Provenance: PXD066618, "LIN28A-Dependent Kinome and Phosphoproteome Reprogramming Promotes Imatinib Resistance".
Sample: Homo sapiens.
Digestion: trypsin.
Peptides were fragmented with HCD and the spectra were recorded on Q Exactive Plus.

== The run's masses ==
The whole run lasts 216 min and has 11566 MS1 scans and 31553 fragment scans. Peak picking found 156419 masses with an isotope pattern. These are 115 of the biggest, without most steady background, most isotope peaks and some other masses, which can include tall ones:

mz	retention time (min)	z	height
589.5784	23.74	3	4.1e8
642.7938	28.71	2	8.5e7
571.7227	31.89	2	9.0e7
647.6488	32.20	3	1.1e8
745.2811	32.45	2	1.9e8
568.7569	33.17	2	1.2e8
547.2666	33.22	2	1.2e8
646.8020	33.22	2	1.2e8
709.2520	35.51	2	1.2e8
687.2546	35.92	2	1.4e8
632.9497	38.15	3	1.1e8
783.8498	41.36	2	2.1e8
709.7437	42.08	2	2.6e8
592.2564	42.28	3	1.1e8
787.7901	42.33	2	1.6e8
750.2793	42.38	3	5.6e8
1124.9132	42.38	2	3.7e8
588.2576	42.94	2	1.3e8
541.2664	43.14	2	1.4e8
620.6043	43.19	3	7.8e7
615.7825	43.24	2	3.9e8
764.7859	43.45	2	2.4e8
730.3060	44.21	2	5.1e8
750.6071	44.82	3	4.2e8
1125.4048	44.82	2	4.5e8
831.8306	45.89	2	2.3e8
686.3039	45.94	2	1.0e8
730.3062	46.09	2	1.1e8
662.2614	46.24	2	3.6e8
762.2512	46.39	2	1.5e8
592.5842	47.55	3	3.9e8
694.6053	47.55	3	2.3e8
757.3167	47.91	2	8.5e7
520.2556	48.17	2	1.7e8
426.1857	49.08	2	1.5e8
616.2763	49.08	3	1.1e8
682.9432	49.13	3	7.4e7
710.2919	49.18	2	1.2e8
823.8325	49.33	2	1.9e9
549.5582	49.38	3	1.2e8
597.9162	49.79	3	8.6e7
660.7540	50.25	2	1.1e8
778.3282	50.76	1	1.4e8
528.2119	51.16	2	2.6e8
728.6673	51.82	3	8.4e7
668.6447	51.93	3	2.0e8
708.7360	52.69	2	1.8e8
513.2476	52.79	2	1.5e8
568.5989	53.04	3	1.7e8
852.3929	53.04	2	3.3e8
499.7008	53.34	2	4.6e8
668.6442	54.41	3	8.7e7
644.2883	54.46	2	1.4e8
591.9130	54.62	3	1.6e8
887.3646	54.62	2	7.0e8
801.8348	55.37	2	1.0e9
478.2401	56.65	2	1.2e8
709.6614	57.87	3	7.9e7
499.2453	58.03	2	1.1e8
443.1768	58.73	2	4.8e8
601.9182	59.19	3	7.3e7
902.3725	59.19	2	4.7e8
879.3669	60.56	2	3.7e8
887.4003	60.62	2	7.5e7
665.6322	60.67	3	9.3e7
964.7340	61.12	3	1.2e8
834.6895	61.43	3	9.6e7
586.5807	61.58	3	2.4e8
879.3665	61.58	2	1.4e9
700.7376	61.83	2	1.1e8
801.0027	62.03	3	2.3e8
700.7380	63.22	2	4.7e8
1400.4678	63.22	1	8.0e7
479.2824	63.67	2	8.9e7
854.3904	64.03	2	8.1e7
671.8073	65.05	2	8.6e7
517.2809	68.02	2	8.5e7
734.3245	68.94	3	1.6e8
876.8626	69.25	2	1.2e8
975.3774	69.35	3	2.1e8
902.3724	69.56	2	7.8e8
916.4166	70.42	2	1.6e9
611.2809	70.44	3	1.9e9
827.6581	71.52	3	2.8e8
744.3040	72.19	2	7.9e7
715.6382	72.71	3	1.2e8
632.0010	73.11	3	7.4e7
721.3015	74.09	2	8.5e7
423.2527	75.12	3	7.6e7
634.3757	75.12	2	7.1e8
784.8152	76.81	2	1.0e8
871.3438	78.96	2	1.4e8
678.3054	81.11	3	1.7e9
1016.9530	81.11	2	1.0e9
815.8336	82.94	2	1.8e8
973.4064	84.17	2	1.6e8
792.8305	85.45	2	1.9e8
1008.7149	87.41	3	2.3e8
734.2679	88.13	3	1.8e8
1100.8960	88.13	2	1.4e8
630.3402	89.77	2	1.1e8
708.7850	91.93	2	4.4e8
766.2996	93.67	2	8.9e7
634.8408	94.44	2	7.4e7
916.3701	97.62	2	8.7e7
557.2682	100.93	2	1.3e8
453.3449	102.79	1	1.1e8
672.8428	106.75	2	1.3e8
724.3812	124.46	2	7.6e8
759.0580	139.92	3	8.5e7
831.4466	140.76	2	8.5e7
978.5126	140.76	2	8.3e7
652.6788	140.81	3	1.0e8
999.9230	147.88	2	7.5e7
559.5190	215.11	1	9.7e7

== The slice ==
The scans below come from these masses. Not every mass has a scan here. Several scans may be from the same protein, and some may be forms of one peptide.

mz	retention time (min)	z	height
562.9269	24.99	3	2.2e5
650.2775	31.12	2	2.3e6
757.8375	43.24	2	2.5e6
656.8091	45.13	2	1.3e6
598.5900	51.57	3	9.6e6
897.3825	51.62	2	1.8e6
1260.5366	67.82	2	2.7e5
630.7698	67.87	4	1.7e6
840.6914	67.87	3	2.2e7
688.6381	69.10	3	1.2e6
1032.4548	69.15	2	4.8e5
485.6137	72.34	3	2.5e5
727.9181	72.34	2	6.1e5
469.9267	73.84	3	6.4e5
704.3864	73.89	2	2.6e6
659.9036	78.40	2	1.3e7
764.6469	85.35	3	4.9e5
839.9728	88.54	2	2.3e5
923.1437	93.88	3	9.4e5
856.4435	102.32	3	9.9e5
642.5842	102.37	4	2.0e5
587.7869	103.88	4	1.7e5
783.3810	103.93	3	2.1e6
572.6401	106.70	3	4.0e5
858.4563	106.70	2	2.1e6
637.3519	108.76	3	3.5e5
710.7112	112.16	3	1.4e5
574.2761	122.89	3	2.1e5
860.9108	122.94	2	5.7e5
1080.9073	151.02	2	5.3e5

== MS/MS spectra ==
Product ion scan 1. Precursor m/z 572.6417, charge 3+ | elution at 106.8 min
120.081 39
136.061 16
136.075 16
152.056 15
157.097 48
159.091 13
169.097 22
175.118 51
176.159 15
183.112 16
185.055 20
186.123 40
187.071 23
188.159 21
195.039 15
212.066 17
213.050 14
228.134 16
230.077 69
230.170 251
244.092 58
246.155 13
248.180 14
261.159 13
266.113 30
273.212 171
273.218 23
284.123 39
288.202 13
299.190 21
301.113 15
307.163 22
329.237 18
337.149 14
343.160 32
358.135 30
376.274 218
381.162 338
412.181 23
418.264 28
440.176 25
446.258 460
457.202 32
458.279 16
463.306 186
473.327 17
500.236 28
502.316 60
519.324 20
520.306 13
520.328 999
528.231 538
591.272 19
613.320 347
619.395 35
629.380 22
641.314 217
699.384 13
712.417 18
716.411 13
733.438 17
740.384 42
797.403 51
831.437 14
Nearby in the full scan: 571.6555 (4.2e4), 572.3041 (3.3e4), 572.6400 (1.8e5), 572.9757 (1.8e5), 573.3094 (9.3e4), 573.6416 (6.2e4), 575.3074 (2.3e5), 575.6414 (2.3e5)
Fragment assignments: 120.081 = immonium F, 157.097 = int. VG, 187.071 = int. AD, 228.134 = int. VGA, 230.077 = int. DN, 230.170 = whole tag, 244.092 = int. GAD, 261.159 = int. FI, 301.113 = int. ADN, 343.160 = int. VGAD, 358.135 = int. GADN, 376.274 = y1, 381.162 = b1, 463.306 = y2, 500.236 = a2, 502.316 = y3-H2O, 520.328 = y3, 528.231 = b2, 613.320 = a3, 619.395 = y4, 641.314 = b3, 716.411 = y5-NH3, 733.438 = y5, 740.384 = b4, 797.403 = b5, 831.437 = y6-NH3
ID: (tmt)-C(triox)FIVGADNVGSK(tmt)
Reliability: probable, 90%
Alternative assignments: -

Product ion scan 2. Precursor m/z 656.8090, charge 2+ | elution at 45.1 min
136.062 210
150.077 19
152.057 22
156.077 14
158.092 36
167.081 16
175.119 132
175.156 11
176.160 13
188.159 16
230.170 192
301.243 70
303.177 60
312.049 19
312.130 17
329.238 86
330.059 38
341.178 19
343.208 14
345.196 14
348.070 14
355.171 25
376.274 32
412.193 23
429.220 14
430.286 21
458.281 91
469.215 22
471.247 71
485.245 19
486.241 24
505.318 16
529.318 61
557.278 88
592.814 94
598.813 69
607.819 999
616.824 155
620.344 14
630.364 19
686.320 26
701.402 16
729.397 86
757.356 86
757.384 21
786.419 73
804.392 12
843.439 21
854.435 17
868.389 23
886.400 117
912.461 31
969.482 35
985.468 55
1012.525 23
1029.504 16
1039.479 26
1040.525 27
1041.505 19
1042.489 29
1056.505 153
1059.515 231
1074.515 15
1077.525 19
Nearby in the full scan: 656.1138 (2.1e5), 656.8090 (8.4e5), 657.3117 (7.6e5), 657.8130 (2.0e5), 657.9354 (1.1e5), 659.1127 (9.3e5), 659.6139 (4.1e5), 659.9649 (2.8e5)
Fragment assignments: 158.092 = y1-NH3, 175.119 = y1, 230.170 = whole tag, 301.243 = a1, 303.177 = y3, 329.238 = b1, 429.220 = y5-H3PO4, 430.286 = a2, 458.281 = b2, 486.241 = y6-H3PO4, 529.318 = b3, 557.278 = y7-H3PO4, 607.819 = prec-H3PO4++, 686.320 = y8-H3PO4, 701.402 = a5, 729.397 = b5, 757.356 = y9-H3PO4, 786.419 = b6, 843.439 = b7, 886.400 = y10-H3PO4, 912.461 = b8-H3PO4, 969.482 = b9-H3PO4, 1040.525 = b10-H3PO4
ID: (tmt)-VEAEAGGS(ph)GAR
Reliability: secure, 99%
Alternative assignments: -

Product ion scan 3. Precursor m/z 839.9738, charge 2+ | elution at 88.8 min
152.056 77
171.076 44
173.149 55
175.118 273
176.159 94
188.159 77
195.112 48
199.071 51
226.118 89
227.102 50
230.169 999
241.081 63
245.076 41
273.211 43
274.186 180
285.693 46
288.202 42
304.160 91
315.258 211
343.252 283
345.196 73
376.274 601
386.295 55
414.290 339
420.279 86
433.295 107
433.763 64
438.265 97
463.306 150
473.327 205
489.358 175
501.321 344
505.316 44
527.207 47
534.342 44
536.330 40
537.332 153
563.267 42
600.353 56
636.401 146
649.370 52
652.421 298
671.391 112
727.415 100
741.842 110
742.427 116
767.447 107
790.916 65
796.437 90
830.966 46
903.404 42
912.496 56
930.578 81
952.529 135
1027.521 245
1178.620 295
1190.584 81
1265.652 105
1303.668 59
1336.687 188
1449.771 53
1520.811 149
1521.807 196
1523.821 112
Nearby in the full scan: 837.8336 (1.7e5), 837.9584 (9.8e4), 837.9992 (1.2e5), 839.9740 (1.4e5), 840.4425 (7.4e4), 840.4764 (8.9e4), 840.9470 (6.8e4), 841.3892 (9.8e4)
Fragment assignments: 227.102 = int. PE, 230.169 = whole tag, 315.258 = a1, 343.252 = b1, 376.274 = y1, 386.295 = a2, 414.290 = b2, 473.327 = a3, 489.358 = y2, 501.321 = b3, 527.207 = int. PEGQD, 652.421 = y3, 727.415 = b5, 767.447 = y4, 830.966 = prec-H2O++, 912.496 = b7, 952.529 = y6, 1027.521 = b8, 1178.620 = y8, 1190.584 = b9, 1265.652 = y9, 1303.668 = b10, 1336.687 = y10
ID: (tmt)-IASPEGQDYLK(tmt)
Reliability: secure, 99%
Alternative assignments: -

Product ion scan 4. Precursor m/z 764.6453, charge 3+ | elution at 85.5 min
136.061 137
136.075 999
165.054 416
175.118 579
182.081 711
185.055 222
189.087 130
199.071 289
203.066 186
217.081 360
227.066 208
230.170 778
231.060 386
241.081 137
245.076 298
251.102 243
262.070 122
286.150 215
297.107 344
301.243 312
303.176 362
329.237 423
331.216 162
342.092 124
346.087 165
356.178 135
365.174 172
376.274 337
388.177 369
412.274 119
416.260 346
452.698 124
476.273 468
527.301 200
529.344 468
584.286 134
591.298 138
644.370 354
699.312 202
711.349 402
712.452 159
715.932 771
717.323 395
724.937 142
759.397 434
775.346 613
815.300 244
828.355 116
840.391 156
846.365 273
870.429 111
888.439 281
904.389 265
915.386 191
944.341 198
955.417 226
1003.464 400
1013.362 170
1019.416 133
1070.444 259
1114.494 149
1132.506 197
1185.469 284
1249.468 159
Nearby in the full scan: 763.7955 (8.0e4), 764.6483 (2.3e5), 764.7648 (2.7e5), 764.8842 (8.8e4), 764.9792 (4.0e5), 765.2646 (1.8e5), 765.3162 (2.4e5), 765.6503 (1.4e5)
Fragment assignments: 175.118 = y1, 230.170 = whole tag, 286.150 = y2-NH3, 303.176 = y2, 331.216 = b1, 416.260 = y3, 529.344 = y4, 644.370 = y5, 717.323 = b5-H3PO4, 759.397 = y6, 815.300 = b5, 846.365 = b6-H3PO4, 870.429 = y7-H2O, 888.439 = y7, 944.341 = b6, 1003.464 = y8, 1013.362 = b7-H2O, 1114.494 = y9-H2O, 1132.506 = y9
ID: (tmt)-TS(ph)SDDESEEDEDDLLQR
Reliability: uncertain, 50%
Alternative assignments: (tmt)-TSS(ph)DDESEEDEDDLLQR - uncertain, 50%
Positional isomers that this scan does not fully resolve.

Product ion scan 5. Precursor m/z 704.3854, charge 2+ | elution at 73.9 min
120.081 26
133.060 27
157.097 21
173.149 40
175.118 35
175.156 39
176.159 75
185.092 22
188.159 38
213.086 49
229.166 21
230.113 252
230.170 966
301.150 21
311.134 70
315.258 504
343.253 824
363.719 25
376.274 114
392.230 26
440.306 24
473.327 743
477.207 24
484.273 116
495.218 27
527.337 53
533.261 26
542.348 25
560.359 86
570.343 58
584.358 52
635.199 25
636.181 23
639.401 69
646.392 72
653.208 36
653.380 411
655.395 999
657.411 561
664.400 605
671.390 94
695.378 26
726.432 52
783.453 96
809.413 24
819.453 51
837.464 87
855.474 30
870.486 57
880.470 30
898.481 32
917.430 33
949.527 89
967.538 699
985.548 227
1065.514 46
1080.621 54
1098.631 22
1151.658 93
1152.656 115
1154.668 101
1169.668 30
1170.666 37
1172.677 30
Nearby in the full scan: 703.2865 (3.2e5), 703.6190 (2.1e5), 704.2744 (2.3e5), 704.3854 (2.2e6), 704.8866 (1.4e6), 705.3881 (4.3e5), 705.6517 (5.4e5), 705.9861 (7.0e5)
Fragment assignments: 157.097 = int. PS-CO, 185.092 = int. PS, 230.170 = whole tag, 315.258 = a1, 343.253 = b1, 363.719 = y5-H3PO4++, 376.274 = y1, 392.230 = y6-H3PO4++, 440.306 = b2, 473.327 = y2, 484.273 = y8-H3PO4++, 527.337 = b3, 533.261 = y8++, 542.348 = y3-H2O, 560.359 = y3, 584.358 = b4, 639.401 = y4-H2O, 653.380 = b5-H3PO4, 655.395 = prec-H3PO4++, 657.411 = y4, 695.378 = prec-H2O++, 726.432 = y5-H3PO4, 783.453 = y6-H3PO4, 837.464 = b7-H3PO4, 870.486 = y7-H3PO4, 917.430 = b7-H2O, 967.538 = y8-H3PO4, 1065.514 = y8
ID: (tmt)-LPSGS(ph)PSPK(tmt)
Reliability: secure, 99%
Alternative assignments: -

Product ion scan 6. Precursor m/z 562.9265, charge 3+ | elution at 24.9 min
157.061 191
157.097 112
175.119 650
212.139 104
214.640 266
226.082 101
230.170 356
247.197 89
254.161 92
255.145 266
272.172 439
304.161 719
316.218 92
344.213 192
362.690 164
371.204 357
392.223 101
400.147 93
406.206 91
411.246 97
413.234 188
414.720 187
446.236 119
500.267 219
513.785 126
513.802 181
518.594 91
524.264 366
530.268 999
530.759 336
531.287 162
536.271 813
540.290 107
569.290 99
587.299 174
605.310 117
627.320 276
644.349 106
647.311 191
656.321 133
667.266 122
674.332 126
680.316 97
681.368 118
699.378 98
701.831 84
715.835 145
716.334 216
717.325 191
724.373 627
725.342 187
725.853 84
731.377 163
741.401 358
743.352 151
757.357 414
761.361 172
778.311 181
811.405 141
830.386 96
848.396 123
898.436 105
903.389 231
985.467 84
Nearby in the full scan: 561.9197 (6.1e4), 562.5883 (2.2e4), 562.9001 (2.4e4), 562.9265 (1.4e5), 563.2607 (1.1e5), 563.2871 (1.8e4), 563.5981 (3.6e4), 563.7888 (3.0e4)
Fragment assignments: 175.119 = y1, 214.640 = y3++, 230.170 = whole tag, 254.161 = y2-H2O, 255.145 = y2-NH3, 272.172 = y2, 316.218 = a1, 344.213 = b1, 362.690 = y6-NH3++, 371.204 = y6++, 406.206 = y7-NH3++, 411.246 = y3-NH3, 413.234 = b2-H3PO4, 414.720 = y7++, 500.267 = b3-H3PO4, 530.268 = prec-H3PO4+++, 540.290 = y4-NH3, 587.299 = b4-H3PO4, 627.320 = y5-NH3, 644.349 = y5, 667.266 = b4-H2O, 674.332 = b5-H3PO4, 724.373 = y6-NH3, 741.401 = y6, 761.361 = b6-H3PO4, 811.405 = y7-NH3, 848.396 = b7-H3PO4, 898.436 = y8-NH3, 985.467 = y9-NH3
ID: (tmt)-NS(ph)SSSSSPSERPR
Reliability: favoured, 65%
Alternative assignments: (tmt)-NSS(ph)SSSSPSERPR - outside chance, 15%; (tmt)-NSSS(ph)SSSPSERPR - outside chance, 10%; (tmt)-NSSSS(ph)SSPSERPR - outside chance, 5%
Positional isomers that this scan does not fully resolve.

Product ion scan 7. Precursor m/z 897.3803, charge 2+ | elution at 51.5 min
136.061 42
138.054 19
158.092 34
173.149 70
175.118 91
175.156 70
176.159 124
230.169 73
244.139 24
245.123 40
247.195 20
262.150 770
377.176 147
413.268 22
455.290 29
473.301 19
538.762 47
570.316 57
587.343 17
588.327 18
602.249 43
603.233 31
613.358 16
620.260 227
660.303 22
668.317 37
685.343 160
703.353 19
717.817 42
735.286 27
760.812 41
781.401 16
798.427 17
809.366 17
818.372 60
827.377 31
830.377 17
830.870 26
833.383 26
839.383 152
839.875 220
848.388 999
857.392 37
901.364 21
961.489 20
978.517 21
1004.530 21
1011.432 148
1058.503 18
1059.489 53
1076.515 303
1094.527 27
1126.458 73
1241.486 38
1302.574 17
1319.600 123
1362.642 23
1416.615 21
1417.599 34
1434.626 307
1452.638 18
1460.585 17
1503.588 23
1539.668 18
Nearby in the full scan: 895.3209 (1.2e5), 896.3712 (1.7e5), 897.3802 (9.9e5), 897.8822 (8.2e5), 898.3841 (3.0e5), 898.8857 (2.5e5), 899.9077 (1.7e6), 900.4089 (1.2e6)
Fragment assignments: 158.092 = y1-NH3, 175.118 = y1, 230.169 = whole tag, 244.139 = y2-H2O, 245.123 = y2-NH3, 262.150 = y2, 377.176 = y3, 455.290 = b2-H3PO4, 538.762 = b7-H3PO4++, 570.316 = b3-H3PO4, 602.249 = y5-H2O, 603.233 = y5-NH3, 620.260 = y5, 660.303 = b9-H3PO4++, 685.343 = b4-H3PO4, 717.817 = b10-H3PO4++, 735.286 = y6, 798.427 = b5-H3PO4, 848.388 = prec-H3PO4++, 961.489 = b6-H3PO4, 1011.432 = y8, 1076.515 = b7-H3PO4, 1126.458 = y9, 1241.486 = y10, 1319.600 = b9-H3PO4, 1434.626 = b10-H3PO4
ID: (tmt)-S(ph)RDDLYDQDDSR
Reliability: secure, 99%
Alternative assignments: -

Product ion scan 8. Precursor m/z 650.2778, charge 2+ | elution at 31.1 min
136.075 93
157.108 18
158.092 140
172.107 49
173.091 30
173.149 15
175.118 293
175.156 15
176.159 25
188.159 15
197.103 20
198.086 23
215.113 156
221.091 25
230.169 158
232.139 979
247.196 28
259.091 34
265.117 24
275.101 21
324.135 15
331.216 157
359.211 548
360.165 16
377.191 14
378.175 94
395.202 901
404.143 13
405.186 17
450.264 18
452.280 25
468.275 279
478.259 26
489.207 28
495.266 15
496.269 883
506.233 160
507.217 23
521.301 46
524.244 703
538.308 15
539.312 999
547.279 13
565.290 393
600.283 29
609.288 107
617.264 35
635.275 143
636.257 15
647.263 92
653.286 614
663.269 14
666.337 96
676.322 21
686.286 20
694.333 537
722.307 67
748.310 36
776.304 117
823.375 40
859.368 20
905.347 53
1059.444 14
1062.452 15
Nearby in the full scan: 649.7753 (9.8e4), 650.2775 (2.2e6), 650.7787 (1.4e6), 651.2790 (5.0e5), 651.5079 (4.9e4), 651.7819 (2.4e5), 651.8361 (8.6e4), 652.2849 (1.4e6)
Fragment assignments: 136.075 = immonium Y, 157.108 = y1-H2O, 158.092 = y1-NH3, 175.118 = y1, 215.113 = y2-NH3, 221.091 = int. YG, 230.169 = whole tag, 232.139 = y2, 259.091 = int. EE, 331.216 = a1, 359.211 = b1, 377.191 = y3-H2O, 378.175 = y3-NH3, 395.202 = y3, 468.275 = a2, 478.259 = b2-H2O, 496.269 = b2, 506.233 = y4-H2O, 507.217 = y4-NH3, 524.244 = y4, 635.275 = y5-H2O, 636.257 = y5-NH3, 647.263 = b3, 653.286 = y5, 748.310 = a4, 776.304 = b4, 905.347 = b5
ID: (tmt)-EHC(triox)EEYGR
Reliability: probable, 90%
Alternative assignments: -

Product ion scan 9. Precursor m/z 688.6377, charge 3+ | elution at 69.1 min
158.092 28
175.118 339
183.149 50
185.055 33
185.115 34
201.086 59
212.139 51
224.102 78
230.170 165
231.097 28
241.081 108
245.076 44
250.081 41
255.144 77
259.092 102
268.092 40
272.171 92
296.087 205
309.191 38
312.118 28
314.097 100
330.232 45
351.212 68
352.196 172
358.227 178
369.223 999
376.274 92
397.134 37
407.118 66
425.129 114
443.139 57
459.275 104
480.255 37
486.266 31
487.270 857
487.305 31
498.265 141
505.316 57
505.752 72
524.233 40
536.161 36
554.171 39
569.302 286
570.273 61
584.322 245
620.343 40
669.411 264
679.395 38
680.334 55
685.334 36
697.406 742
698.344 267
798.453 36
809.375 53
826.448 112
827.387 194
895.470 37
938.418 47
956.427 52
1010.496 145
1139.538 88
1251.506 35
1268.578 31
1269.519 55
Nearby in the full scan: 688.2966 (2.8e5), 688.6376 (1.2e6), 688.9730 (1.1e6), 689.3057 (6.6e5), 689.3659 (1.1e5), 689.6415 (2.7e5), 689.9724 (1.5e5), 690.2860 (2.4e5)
Fragment assignments: 158.092 = y1-NH3, 175.118 = y1, 185.115 = y3++, 201.086 = int. EA, 230.170 = whole tag, 231.097 = int. EE-CO, 241.081 = int. EE-H2O, 245.076 = int. DE, 255.144 = y2-NH3, 259.092 = int. EE, 272.171 = y2, 330.232 = a1, 351.212 = y3-H2O, 352.196 = y3-NH3, 358.227 = b1, 369.223 = y3, 459.275 = a2, 480.255 = y4-H2O, 487.270 = b2, 498.265 = y4, 569.302 = y5, 584.322 = b3, 669.411 = a4, 679.395 = b4-H2O, 680.334 = y6-H2O, 697.406 = b4, 698.344 = y6, 798.453 = a5, 809.375 = y7-H2O, 826.448 = b5, 827.387 = y7, 895.470 = b6-H3PO4, 938.418 = y8-H2O, 956.427 = y8, 1010.496 = b7-H3PO4, 1139.538 = b8-H3PO4, 1268.578 = b9-H3PO4, 1269.519 = y11-H3PO4
ID: (tmt)-QEPIES(ph)DEEEAEPPR
Reliability: secure, 99%
Alternative assignments: -

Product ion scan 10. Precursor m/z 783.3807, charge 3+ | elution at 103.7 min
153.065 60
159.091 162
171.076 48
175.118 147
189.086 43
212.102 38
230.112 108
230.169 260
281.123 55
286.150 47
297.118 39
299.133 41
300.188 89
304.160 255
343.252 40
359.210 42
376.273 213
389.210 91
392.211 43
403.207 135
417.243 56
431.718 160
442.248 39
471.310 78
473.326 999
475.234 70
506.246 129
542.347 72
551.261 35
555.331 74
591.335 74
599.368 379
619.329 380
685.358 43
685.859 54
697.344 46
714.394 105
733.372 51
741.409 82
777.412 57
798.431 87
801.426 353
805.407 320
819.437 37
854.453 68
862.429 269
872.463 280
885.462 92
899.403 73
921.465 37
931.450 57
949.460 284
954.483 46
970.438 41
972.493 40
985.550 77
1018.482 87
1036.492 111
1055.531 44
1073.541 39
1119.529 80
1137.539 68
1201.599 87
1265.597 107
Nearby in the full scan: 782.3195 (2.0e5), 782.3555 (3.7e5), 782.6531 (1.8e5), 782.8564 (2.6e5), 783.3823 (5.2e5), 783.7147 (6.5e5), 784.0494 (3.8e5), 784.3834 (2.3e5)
Fragment assignments: 159.091 = immonium W, 171.076 = int. ST-H2O, 189.086 = int. ST, 212.102 = int. TQ-H2O, 230.112 = int. TQ, 230.169 = whole tag, 300.188 = y4-H3PO4++, 359.210 = b1, 376.273 = y1, 442.248 = b2-CH4SO, 473.326 = y2, 506.246 = b2, 542.347 = y3-H3PO4, 555.331 = b3-CH4SO, 591.335 = a3, 599.368 = y4-H3PO4, 619.329 = b3, 697.344 = y4, 714.394 = y5-H3PO4, 741.409 = b4-CH4SO, 777.412 = a4, 798.431 = b5-CH4SO, 801.426 = y6-H3PO4, 805.407 = b4, 862.429 = b5, 872.463 = y7-H3PO4, 885.462 = b6-CH4SO, 899.403 = y6, 921.465 = a6, 931.450 = b6-H2O, 949.460 = b6, 970.438 = y7, 972.493 = b7-CH4SO, 985.550 = y8-H3PO4, 1018.482 = b7-H2O, 1036.492 = b7, 1073.541 = b8-CH4SO, 1119.529 = b8-H2O, 1137.539 = b8, 1201.599 = b9-CH4SO, 1265.597 = b9
ID: (tmt)-EM(ox)LWGSSTQLASDGS(ph)PK(tmt)
Reliability: secure, 99%
Alternative assignments: -

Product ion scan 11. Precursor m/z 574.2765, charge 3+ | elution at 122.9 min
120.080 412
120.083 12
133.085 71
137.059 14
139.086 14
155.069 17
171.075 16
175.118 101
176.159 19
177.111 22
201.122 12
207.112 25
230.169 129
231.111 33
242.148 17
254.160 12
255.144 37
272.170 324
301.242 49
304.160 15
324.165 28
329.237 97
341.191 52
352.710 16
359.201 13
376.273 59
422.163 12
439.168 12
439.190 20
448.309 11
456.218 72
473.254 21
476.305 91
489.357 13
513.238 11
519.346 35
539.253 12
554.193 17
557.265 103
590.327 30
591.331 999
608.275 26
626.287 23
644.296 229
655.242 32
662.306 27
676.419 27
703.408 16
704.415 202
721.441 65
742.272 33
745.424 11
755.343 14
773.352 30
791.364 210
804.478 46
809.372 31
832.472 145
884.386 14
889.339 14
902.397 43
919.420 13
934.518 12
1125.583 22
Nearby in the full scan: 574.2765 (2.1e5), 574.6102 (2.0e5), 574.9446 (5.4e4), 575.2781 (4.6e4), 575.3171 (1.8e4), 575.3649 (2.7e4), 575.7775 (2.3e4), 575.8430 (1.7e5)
Fragment assignments: 120.080 = immonium F, 175.118 = y1, 230.169 = whole tag, 242.148 = int. LQ, 254.160 = y2-H2O, 255.144 = y2-NH3, 272.170 = y2, 301.242 = a1, 329.237 = b1, 341.191 = y3-H3PO4, 439.168 = y3, 448.309 = a2, 456.218 = y4-H3PO4, 476.305 = b2, 554.193 = y4, 557.265 = y5-H3PO4, 591.331 = b3, 644.296 = y6-H3PO4, 655.242 = y5, 676.419 = a4, 704.415 = b4, 742.272 = y6, 791.364 = y7-H3PO4, 804.478 = a5, 832.472 = b5, 889.339 = y7, 919.420 = y8-H3PO4
ID: (tmt)-VFDLQFSTDS(ph)PR
Reliability: secure, 99%
Alternative assignments: -

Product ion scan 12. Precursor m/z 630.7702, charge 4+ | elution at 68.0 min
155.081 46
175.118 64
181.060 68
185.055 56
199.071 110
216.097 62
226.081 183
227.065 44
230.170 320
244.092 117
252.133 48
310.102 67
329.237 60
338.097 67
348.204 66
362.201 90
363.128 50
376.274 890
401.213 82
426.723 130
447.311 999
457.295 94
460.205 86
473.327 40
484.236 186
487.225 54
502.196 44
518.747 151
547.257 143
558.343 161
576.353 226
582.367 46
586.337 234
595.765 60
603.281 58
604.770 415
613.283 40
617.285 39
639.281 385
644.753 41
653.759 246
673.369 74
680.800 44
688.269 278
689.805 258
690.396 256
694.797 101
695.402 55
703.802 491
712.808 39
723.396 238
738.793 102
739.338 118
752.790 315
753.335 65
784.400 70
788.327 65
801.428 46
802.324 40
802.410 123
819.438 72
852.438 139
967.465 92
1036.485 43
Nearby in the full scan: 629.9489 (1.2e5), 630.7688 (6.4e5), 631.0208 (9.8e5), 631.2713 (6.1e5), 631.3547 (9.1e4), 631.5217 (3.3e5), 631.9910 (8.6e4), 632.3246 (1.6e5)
Fragment assignments: 216.097 = int. EN-CO, 226.081 = int. EN-H2O, 230.170 = whole tag, 244.092 = int. EN, 329.237 = b1, 362.201 = b4++, 376.274 = y1, 401.213 = y5-H2O++, 426.723 = b5++, 447.311 = y2, 457.295 = b2, 484.236 = b6++, 518.747 = b7-H3PO4++, 547.257 = b8-H3PO4++, 558.343 = a3, 576.353 = y3, 586.337 = b3, 604.770 = b9-H3PO4++, 644.753 = b9-H2O++, 653.759 = b9++, 673.369 = y4-NH3, 688.269 = b10-H3PO4++, 690.396 = y4, 695.402 = a4, 723.396 = b4, 752.790 = b11-H3PO4++, 801.428 = y5-H2O, 802.324 = b12-H3PO4++, 802.410 = y5-NH3, 819.438 = y5, 852.438 = b5, 967.465 = b6, 1036.485 = b7-H3PO4
ID: (tmt)-VQEHEDS(ph)GDS(ph)EVENEAK(tmt)
Reliability: secure, 99%
Alternative assignments: -

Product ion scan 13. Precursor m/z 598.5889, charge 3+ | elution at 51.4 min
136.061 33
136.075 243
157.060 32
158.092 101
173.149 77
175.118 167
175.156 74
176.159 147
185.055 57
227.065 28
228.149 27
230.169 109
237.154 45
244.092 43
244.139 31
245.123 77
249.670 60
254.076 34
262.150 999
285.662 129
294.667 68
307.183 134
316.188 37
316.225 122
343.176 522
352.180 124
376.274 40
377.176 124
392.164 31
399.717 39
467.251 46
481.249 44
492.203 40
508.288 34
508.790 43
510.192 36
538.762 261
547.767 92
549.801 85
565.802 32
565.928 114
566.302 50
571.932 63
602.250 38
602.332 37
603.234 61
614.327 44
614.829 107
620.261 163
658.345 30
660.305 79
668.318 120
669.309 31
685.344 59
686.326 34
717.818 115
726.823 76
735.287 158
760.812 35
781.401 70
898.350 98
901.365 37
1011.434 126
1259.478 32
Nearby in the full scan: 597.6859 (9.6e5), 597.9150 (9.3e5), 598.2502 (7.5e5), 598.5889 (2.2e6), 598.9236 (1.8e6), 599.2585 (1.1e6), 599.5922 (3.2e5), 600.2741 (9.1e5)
Same neutral mass as scan 7, in a different charge state and at about the same time. The peaks in common include that scan's y1, y2, y3, y5, y6 and y8.
Fragment assignments: 136.075 = immonium Y, 158.092 = y1-NH3, 175.118 = y1, 228.149 = b2-H3PO4++, 230.169 = whole tag, 244.092 = int. DQ, 244.139 = y2-H2O, 245.123 = y2-NH3, 262.150 = y2, 285.662 = b3-H3PO4++, 343.176 = b4-H3PO4++, 377.176 = y3, 392.164 = b4++, 399.717 = b5-H3PO4++, 481.249 = b6-H3PO4++, 492.203 = y4, 538.762 = b7-H3PO4++, 565.928 = prec-H3PO4+++, 602.250 = y5-H2O, 603.234 = y5-NH3, 620.261 = y5, 660.305 = b9-H3PO4++, 685.344 = b4-H3PO4, 717.818 = b10-H3PO4++, 735.287 = y6, 898.350 = y7, 1011.434 = y8
ID: (tmt)-S(ph)RDDLYDQDDSR
Reliability: secure, 99%
Alternative assignments: -

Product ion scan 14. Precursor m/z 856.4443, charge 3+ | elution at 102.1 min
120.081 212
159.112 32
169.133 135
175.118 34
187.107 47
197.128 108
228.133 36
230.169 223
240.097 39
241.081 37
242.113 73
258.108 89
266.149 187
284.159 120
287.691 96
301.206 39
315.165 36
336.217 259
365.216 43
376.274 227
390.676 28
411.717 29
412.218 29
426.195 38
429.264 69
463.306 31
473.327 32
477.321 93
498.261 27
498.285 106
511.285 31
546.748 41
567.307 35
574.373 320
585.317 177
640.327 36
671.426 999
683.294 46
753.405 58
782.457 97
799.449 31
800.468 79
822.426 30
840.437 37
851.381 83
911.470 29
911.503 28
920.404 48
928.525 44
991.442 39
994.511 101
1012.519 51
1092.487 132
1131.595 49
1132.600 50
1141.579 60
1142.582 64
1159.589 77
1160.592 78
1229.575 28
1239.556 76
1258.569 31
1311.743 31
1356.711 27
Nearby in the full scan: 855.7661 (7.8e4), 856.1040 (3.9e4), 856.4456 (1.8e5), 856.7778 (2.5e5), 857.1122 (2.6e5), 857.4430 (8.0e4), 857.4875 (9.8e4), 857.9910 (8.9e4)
Fragment assignments: 120.081 = immonium F, 159.112 = int. VS-CO, 169.133 = int. PV-CO, 187.107 = int. VS, 197.128 = int. PV, 228.133 = int. VQ, 230.169 = whole tag, 240.097 = int. QE-H2O, 258.108 = int. QE, 266.149 = int. PVS-H2O, 284.159 = int. PVS, 287.691 = y3++, 301.206 = b1, 315.165 = int. SVQ, 336.217 = y4++, 376.274 = y1, 429.264 = b2, 477.321 = y2, 498.285 = b3-H3PO4, 511.285 = int. PVSVQ, 574.373 = y3, 585.317 = b4-H3PO4, 640.327 = int. PVSVQE, 671.426 = y4, 683.294 = b4, 753.405 = b6-H3PO4, 782.457 = y5-H2O, 800.468 = y5, 840.437 = b7-H3PO4, 851.381 = b6, 911.470 = b8-H3PO4, 911.503 = y6-NH3, 920.404 = b7-H2O, 928.525 = y6, 991.442 = b8-H2O, 1012.519 = b9-H3PO4, 1092.487 = b9-H2O, 1159.589 = b10-H3PO4, 1160.592 = b10-H3PO4 isotope, 1239.556 = b10-H2O
ID: (tmt)-AQS(ph)SPASATFPVSVQEPPTK(tmt)
Reliability: uncertain, 50%
Alternative assignments: (tmt)-AQSS(ph)PASATFPVSVQEPPTK(tmt) - uncertain, 50%
Positional isomers that this scan does not fully resolve.

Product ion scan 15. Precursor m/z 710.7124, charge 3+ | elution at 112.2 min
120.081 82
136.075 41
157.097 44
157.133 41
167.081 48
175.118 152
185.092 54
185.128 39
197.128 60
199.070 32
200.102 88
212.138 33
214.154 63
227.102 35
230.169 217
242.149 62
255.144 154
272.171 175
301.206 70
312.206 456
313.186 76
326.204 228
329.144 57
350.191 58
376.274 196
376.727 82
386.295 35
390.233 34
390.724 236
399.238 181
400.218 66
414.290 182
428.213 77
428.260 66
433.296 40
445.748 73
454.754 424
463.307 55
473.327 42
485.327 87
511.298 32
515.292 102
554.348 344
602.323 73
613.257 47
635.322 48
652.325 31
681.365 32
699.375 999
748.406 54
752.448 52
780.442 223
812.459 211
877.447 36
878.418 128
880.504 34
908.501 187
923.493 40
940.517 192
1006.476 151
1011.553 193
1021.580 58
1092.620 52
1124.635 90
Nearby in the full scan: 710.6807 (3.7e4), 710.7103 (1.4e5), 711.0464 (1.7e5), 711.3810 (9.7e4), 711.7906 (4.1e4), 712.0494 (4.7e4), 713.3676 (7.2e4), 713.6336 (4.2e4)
Fragment assignments: 157.097 = int. GV, 157.133 = int. LA-CO, 167.081 = int. PS-H2O, 175.118 = y1, 185.092 = int. PS, 185.128 = int. LA, 197.128 = int. VP, 200.102 = int. AQ, 214.154 = int. QL-CO, 227.102 = int. PE, 230.169 = whole tag, 242.149 = int. QL, 255.144 = y2-NH3, 272.171 = y2, 301.206 = b1, 313.186 = int. QLA, 329.144 = int. PSSG, 350.191 = y7++, 386.295 = a2, 414.290 = b2, 428.213 = int. PSSGV, 428.260 = y4, 485.327 = b3, 515.292 = y5, 554.348 = b4-H3PO4, 602.323 = y6, 652.325 = b4, 681.365 = y7-H2O, 699.375 = y7, 780.442 = b6-H3PO4, 812.459 = y8, 878.418 = b6, 908.501 = b7-H3PO4, 923.493 = y9-NH3, 940.517 = y9, 1006.476 = b7, 1011.553 = y10, 1021.580 = b8-H3PO4, 1092.620 = b9-H3PO4, 1124.635 = y11
ID: (tmt)-ALAS(ph)PEQLAQLPSSGVPR
Reliability: secure, 99%
Alternative assignments: -

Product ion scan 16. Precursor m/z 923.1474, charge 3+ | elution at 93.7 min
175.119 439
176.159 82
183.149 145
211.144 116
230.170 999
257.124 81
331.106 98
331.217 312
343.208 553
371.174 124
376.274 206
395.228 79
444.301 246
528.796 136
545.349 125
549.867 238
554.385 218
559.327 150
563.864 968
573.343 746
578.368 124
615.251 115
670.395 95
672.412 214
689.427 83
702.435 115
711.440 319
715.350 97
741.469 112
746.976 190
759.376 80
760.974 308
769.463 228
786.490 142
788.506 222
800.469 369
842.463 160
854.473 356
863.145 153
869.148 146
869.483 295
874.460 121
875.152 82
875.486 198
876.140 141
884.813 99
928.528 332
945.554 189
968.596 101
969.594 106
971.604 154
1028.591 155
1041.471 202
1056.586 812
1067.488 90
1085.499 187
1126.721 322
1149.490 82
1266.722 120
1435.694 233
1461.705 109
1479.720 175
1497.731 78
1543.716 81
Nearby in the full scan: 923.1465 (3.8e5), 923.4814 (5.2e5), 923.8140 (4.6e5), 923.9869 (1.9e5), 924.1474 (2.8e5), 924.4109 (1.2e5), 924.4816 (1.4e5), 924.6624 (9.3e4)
Fragment assignments: 175.119 = y1, 230.170 = whole tag, 331.217 = b1, 343.208 = y3, 395.228 = int. PPTV, 444.301 = b2, 545.349 = a3, 554.385 = int. PVK(tmt), 563.864 = b6++, 573.343 = b3, 670.395 = b4, 702.435 = b9-H2O++, 711.440 = b9++, 741.469 = a5, 760.974 = b10++, 769.463 = b5, 1126.721 = b6, 1149.490 = y10-H3PO4, 1543.716 = y14-H3PO4
ID: (tmt)-TLEPVK(tmt)PPTVPNDYM(ox)TS(ph)PAR
Reliability: probable, 90%
Alternative assignments: (tmt)-TLEPVK(tmt)PPTVPNDYM(ox)T(ph)SPAR - outside chance, 5%
Positional isomers that this scan does not fully resolve.

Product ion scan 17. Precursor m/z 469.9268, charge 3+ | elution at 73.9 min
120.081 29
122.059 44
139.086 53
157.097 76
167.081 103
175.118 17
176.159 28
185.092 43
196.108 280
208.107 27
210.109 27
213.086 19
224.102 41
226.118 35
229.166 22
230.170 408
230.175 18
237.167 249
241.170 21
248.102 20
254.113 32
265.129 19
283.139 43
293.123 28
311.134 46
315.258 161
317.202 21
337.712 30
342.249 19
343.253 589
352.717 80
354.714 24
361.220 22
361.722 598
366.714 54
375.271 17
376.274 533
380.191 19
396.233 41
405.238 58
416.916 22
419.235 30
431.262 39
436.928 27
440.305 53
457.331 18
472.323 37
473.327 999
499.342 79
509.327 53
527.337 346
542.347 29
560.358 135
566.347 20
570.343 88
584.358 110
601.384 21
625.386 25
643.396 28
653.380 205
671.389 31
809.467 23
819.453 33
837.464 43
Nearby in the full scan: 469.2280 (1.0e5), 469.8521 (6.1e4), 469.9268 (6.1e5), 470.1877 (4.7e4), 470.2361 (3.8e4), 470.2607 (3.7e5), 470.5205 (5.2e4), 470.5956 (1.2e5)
The same neutral mass as scan 5, in a different charge state and at about the same time. The peaks in common include that scan's b1, b2, b3, b4, y1, y2 and y3.
Fragment assignments: 157.097 = int. PS-CO, 167.081 = int. PS-H2O, 185.092 = int. PS, 230.170 = whole tag, 237.167 = y2++, 315.258 = a1, 343.253 = b1, 376.274 = y1, 440.305 = b2, 473.327 = y2, 499.342 = a3, 509.327 = b3-H2O, 527.337 = b3, 542.347 = y3-H2O, 560.358 = y3, 566.347 = b4-H2O, 584.358 = b4, 653.380 = b5-H3PO4, 837.464 = b7-H3PO4
ID: (tmt)-LPSGS(ph)PSPK(tmt)
Reliability: probable, 90%
Alternative assignments: (tmt)-LPSGSPS(ph)PK(tmt) - outside chance, 5%
Positional isomers that this scan does not fully resolve.

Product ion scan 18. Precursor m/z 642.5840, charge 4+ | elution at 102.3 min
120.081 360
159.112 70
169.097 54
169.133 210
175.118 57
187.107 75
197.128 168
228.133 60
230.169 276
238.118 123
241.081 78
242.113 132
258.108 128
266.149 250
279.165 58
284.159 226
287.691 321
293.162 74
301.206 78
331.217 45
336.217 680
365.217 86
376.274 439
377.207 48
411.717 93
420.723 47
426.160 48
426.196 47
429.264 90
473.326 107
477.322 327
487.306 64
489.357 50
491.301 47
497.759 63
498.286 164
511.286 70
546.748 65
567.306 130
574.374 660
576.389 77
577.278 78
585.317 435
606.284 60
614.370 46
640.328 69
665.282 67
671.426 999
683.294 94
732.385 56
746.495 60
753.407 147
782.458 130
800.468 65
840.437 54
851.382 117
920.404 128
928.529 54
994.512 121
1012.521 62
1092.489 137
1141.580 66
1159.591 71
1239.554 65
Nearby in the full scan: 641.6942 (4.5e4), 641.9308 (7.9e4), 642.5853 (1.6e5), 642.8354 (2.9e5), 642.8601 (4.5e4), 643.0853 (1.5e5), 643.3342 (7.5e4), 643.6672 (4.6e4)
Fragment assignments: 120.081 = immonium F, 159.112 = int. VS-CO, 169.097 = int. PA, 169.133 = int. PV-CO, 187.107 = int. VS, 197.128 = int. PV, 228.133 = int. VQ, 230.169 = whole tag, 258.108 = int. QE, 266.149 = int. PVS-H2O, 284.159 = int. PVS, 287.691 = y3++, 301.206 = b1, 336.217 = y4++, 376.274 = y1, 429.264 = b2, 477.322 = y2, 498.286 = b3-H3PO4, 511.286 = int. PVSVQ, 574.374 = y3, 585.317 = b4-H3PO4, 640.328 = int. PVSVQE, 665.282 = b4-H2O, 671.426 = y4, 683.294 = b4, 753.407 = b6-H3PO4, 782.458 = y5-H2O, 800.468 = y5, 840.437 = b7-H3PO4, 851.382 = b6, 920.404 = b7-H2O, 928.529 = y6, 1012.521 = b9-H3PO4, 1092.489 = b9-H2O, 1159.591 = b10-H3PO4, 1239.554 = b10-H2O
ID: (tmt)-AQS(ph)SPASATFPVSVQEPPTK(tmt)
Reliability: favoured, 70%
Alternative assignments: (tmt)-AQSS(ph)PASATFPVSVQEPPTK(tmt) - outside chance, 25%
Positional isomers that this scan does not fully resolve.

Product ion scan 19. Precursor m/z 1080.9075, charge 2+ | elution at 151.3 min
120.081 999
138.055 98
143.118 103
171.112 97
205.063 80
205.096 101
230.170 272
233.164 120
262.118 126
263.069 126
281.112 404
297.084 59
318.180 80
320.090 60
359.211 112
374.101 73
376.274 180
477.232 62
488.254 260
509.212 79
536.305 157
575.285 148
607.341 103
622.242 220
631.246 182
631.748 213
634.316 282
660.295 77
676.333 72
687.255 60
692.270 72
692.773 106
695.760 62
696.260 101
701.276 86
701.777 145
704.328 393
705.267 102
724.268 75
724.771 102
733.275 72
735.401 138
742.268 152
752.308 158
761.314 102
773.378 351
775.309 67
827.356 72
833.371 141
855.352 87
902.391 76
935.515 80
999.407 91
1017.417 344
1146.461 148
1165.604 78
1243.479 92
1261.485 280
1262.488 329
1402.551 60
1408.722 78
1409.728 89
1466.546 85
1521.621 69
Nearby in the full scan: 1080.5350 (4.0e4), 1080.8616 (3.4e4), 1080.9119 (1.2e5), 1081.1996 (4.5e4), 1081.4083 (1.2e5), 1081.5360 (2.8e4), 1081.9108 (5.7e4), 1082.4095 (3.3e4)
Fragment assignments: 120.081 = immonium F, 230.170 = whole tag, 262.118 = int. GFG, 281.112 = y2, 318.180 = int. FGL, 320.090 = int. DM(ox)G, 359.211 = b1, 488.254 = b2, 575.285 = b3, 676.333 = a4, 704.328 = b4, 833.371 = b5, 902.391 = b6-H3PO4, 1017.417 = b7-H3PO4, 1146.461 = b8-H3PO4, 1261.485 = b9-H3PO4, 1262.488 = b9-H3PO4 isotope
ID: (tmt)-EESEES(ph)DEDM(ox)GFGLFD
Reliability: secure, 99%
Alternative assignments: -

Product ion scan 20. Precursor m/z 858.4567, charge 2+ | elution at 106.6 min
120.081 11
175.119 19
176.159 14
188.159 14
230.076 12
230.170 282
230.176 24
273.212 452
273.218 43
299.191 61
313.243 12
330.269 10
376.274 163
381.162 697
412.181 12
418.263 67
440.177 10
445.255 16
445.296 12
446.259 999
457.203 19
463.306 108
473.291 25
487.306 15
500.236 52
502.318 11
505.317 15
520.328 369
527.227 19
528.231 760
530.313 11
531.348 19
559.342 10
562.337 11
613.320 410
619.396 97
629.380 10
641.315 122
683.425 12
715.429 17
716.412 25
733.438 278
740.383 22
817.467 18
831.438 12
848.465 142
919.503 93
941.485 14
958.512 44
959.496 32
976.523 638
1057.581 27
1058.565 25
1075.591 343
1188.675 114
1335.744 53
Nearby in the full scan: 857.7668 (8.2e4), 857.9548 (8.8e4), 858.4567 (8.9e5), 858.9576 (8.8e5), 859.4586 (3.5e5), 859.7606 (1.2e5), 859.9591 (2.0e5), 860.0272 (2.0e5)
The same neutral mass as scan 1, at another charge and at about the same time. Shared peaks include that scan's b2, b3, b4, y1, y2, y3, y4 and y5.
Fragment assignments: 120.081 = immonium F, 230.076 = int. DN, 230.170 = whole tag, 376.274 = y1, 381.162 = b1, 445.296 = y2-H2O, 463.306 = y2, 500.236 = a2, 502.318 = y3-H2O, 520.328 = y3, 528.231 = b2, 613.320 = a3, 619.396 = y4, 641.315 = b3, 715.429 = y5-H2O, 716.412 = y5-NH3, 733.438 = y5, 740.383 = b4, 831.438 = y6-NH3, 848.465 = y6, 919.503 = y7, 958.512 = y8-H2O, 959.496 = y8-NH3, 976.523 = y8, 1057.581 = y9-H2O, 1058.565 = y9-NH3, 1075.591 = y9, 1188.675 = y10, 1335.744 = y11
ID: (tmt)-C(triox)FIVGADNVGSK(tmt)
Reliability: probable, 90%
Alternative assignments: -

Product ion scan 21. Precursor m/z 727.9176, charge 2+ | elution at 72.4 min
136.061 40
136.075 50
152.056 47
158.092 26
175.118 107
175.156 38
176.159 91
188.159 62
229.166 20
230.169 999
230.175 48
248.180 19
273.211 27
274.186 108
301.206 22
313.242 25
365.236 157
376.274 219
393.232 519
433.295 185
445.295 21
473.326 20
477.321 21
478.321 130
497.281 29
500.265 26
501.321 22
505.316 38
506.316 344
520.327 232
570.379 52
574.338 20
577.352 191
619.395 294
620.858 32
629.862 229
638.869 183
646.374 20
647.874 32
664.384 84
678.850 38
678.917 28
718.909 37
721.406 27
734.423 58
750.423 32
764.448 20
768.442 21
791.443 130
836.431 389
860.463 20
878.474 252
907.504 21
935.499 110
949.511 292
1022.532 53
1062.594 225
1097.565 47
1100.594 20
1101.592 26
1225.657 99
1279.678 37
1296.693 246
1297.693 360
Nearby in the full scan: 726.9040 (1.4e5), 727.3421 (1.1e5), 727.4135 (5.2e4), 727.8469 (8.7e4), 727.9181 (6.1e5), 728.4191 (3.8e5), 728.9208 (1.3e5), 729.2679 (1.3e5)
Fragment assignments: 136.075 = immonium Y, 230.169 = whole tag, 365.236 = a1, 376.274 = y1, 393.232 = b1, 445.295 = y2-H2O, 478.321 = a2, 506.316 = b2, 577.352 = b3, 646.374 = b4-H2O, 664.384 = b4, 718.909 = prec-H2O++, 721.406 = b5, 836.431 = b6, 878.474 = y6, 949.511 = y7, 1062.594 = y8
ID: (tmt)-YLASGDRSK(tmt)
Reliability: probable, 90%
Alternative assignments: -

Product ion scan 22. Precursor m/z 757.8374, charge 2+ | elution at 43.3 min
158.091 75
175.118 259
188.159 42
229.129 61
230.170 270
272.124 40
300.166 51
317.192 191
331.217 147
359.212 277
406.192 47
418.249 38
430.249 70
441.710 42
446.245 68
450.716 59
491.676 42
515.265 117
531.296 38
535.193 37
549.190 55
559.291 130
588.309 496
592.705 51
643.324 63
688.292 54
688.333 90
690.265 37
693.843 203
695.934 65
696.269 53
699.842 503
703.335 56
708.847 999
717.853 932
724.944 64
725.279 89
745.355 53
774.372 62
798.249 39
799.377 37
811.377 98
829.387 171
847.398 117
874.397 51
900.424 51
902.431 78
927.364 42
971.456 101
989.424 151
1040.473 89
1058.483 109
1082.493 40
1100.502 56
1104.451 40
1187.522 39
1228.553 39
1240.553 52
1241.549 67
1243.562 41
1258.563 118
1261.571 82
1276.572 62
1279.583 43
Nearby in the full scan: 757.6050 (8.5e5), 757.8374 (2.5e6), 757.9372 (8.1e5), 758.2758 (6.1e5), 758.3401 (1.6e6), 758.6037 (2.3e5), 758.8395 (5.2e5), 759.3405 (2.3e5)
Fragment assignments: 158.091 = y1-NH3, 175.118 = y1, 229.129 = y2-NH3, 230.170 = whole tag, 272.124 = int. AAE, 300.166 = y3-NH3, 317.192 = y3, 331.217 = a1, 359.212 = b1, 418.249 = a2, 446.245 = b2, 515.265 = b3-H3PO4, 588.309 = y6, 643.324 = b4-H3PO4, 703.335 = y7, 708.847 = prec-H3PO4++, 774.372 = y8, 829.387 = b6-H3PO4, 900.424 = b7-H3PO4, 902.431 = y9, 927.364 = b6, 971.456 = b8-H3PO4, 1058.483 = y11-H3PO4, 1100.502 = b9-H3PO4
ID: (tmt)-ESS(ph)QADAAEAAR
Reliability: secure, 98%
Alternative assignments: -

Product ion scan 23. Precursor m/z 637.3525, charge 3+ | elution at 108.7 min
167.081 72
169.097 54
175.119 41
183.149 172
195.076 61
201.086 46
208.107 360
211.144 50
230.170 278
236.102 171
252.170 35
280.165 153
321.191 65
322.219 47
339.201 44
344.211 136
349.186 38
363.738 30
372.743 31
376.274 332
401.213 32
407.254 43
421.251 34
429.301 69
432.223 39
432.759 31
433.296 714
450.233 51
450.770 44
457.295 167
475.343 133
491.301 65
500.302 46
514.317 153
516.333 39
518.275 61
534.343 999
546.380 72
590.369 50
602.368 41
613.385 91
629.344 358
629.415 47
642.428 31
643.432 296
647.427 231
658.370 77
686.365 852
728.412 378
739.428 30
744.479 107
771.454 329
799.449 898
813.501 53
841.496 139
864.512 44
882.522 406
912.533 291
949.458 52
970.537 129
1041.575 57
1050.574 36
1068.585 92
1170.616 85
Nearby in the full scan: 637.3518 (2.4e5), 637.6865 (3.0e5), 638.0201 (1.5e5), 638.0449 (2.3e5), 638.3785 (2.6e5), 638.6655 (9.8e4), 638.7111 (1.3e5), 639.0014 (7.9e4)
Fragment assignments: 183.149 = int. PL-CO, 211.144 = int. PL, 230.170 = whole tag, 344.211 = b1, 363.738 = y5-H2O++, 372.743 = y5++, 376.274 = y1, 407.254 = y6-H2O++, 429.301 = a2, 433.296 = y2, 450.770 = y7-H3PO4++, 457.295 = b2, 514.317 = b3, 516.333 = y3-H2O, 534.343 = y3, 629.344 = b4, 629.415 = y4-H2O, 647.427 = y4, 658.370 = a5, 686.365 = b5, 744.479 = y5, 771.454 = a6, 799.449 = b6, 813.501 = y6-H2O, 912.533 = b7, 1068.585 = b9-H3PO4
ID: (tmt)-NIGN(deam)GIIS(ph)SPLTGK(tmt)
Reliability: probable, 90%
Alternative assignments: -

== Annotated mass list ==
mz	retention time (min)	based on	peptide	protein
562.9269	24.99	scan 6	(tmt)-NS(ph)SSSSSPSERPR (site uncertain)	EML3
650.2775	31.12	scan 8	(tmt)-EHC(triox)EEYGR	RTCB
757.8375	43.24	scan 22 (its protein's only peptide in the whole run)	(tmt)-ESS(ph)QADAAEAAR	ZNF131 (rests on one peptide)
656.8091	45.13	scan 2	(tmt)-VEAEAGGS(ph)GAR	TSC22D4
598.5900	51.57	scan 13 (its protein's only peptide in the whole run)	(tmt)-S(ph)RDDLYDQDDSR	LSR (rests on one peptide)
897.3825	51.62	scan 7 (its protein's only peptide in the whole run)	(tmt)-S(ph)RDDLYDQDDSR	LSR (rests on one peptide)
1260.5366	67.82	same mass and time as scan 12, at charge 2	(tmt)-VQEHEDS(ph)GDS(ph)EVENEAK(tmt)	UTP18
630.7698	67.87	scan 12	(tmt)-VQEHEDS(ph)GDS(ph)EVENEAK(tmt)	UTP18
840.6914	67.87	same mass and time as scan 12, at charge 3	(tmt)-VQEHEDS(ph)GDS(ph)EVENEAK(tmt)	UTP18
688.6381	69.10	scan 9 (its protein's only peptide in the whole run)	(tmt)-QEPIES(ph)DEEEAEPPR	HDAC4 (rests on one peptide)
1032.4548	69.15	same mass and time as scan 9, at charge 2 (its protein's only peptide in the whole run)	(tmt)-QEPIES(ph)DEEEAEPPR	HDAC4 (rests on one peptide)
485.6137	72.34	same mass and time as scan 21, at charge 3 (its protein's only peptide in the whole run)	(tmt)-YLASGDRSK(tmt)	RRP9 (rests on one peptide)
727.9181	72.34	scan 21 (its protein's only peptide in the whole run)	(tmt)-YLASGDRSK(tmt)	RRP9 (rests on one peptide)
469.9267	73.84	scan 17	(tmt)-LPSGS(ph)PSPK(tmt) (site uncertain)	USP36
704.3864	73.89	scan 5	(tmt)-LPSGS(ph)PSPK(tmt)	USP36
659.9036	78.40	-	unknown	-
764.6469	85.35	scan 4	(tmt)-TS(ph)SDDESEEDEDDLLQR (site uncertain)	UTP18
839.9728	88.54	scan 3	(tmt)-IASPEGQDYLK(tmt)	RTCB
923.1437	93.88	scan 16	(tmt)-TLEPVK(tmt)PPTVPNDYM(ox)TS(ph)PAR (site uncertain)	ABI1
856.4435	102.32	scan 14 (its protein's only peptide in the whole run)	(tmt)-AQS(ph)SPASATFPVSVQEPPTK(tmt) (site uncertain)	HDAC4 (rests on one peptide)
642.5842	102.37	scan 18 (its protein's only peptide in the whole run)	(tmt)-AQS(ph)SPASATFPVSVQEPPTK(tmt) (site uncertain)	HDAC4 (rests on one peptide)
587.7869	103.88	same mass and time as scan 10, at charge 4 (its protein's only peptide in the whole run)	(tmt)-EM(ox)LWGSSTQLASDGS(ph)PK(tmt)	DOCK11 (rests on one peptide)
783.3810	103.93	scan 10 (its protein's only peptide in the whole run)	(tmt)-EM(ox)LWGSSTQLASDGS(ph)PK(tmt)	DOCK11 (rests on one peptide)
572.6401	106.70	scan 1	(tmt)-C(triox)FIVGADNVGSK(tmt)	RPLP0P6 (or a close relative)
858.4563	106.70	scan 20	(tmt)-C(triox)FIVGADNVGSK(tmt)	RPLP0P6 (or a close relative)
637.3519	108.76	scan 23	(tmt)-NIGN(deam)GIIS(ph)SPLTGK(tmt)	USP36
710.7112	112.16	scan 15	(tmt)-ALAS(ph)PEQLAQLPSSGVPR	TSC22D4
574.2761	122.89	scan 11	(tmt)-VFDLQFSTDS(ph)PR	NCAPH
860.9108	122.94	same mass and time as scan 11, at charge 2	(tmt)-VFDLQFSTDS(ph)PR	NCAPH
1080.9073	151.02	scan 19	(tmt)-EESEES(ph)DEDM(ox)GFGLFD	RPLP0P6 (or a close relative)

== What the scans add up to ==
- Scans 1, 19 and 20: 2 peptides of Putative ribosomal protein uL10-like (RPLP0P6, Q8NHW5). These scans cover residues 27-38 and 302-317 of its 317 residues. Each could also come from a close relative.
- Scans 2 and 15: 2 peptides of TSC22 domain family protein 4 (TSC22D4, Q9Y3Q8). These scans cover residues 218-228 and 367-384 of its 395 residues.
- Scans 3 and 8: 2 peptides of RNA-splicing ligase RtcB homolog (RTCB, Q9Y3I0). These scans cover residues 191-198 and 298-308 of its 505 residues.
- Scans 4 and 12: 2 peptides of U3 small nucleolar RNA-associated protein 18 homolog (UTP18, Q9Y5J1). These scans cover residues 115-131 and 204-220 of its 556 residues.
- Scans 5, 17 and 23: 2 peptides of Ubiquitin carboxyl-terminal hydrolase 36 (USP36, Q9P275). These scans cover residues 456-469 and 509-517 of its 1123 residues.
- Scans 9, 14 and 18: 2 peptides of Histone deacetylase 4 (HDAC4, P56524). These scans cover residues 560-574 and 630-649 of its 1084 residues.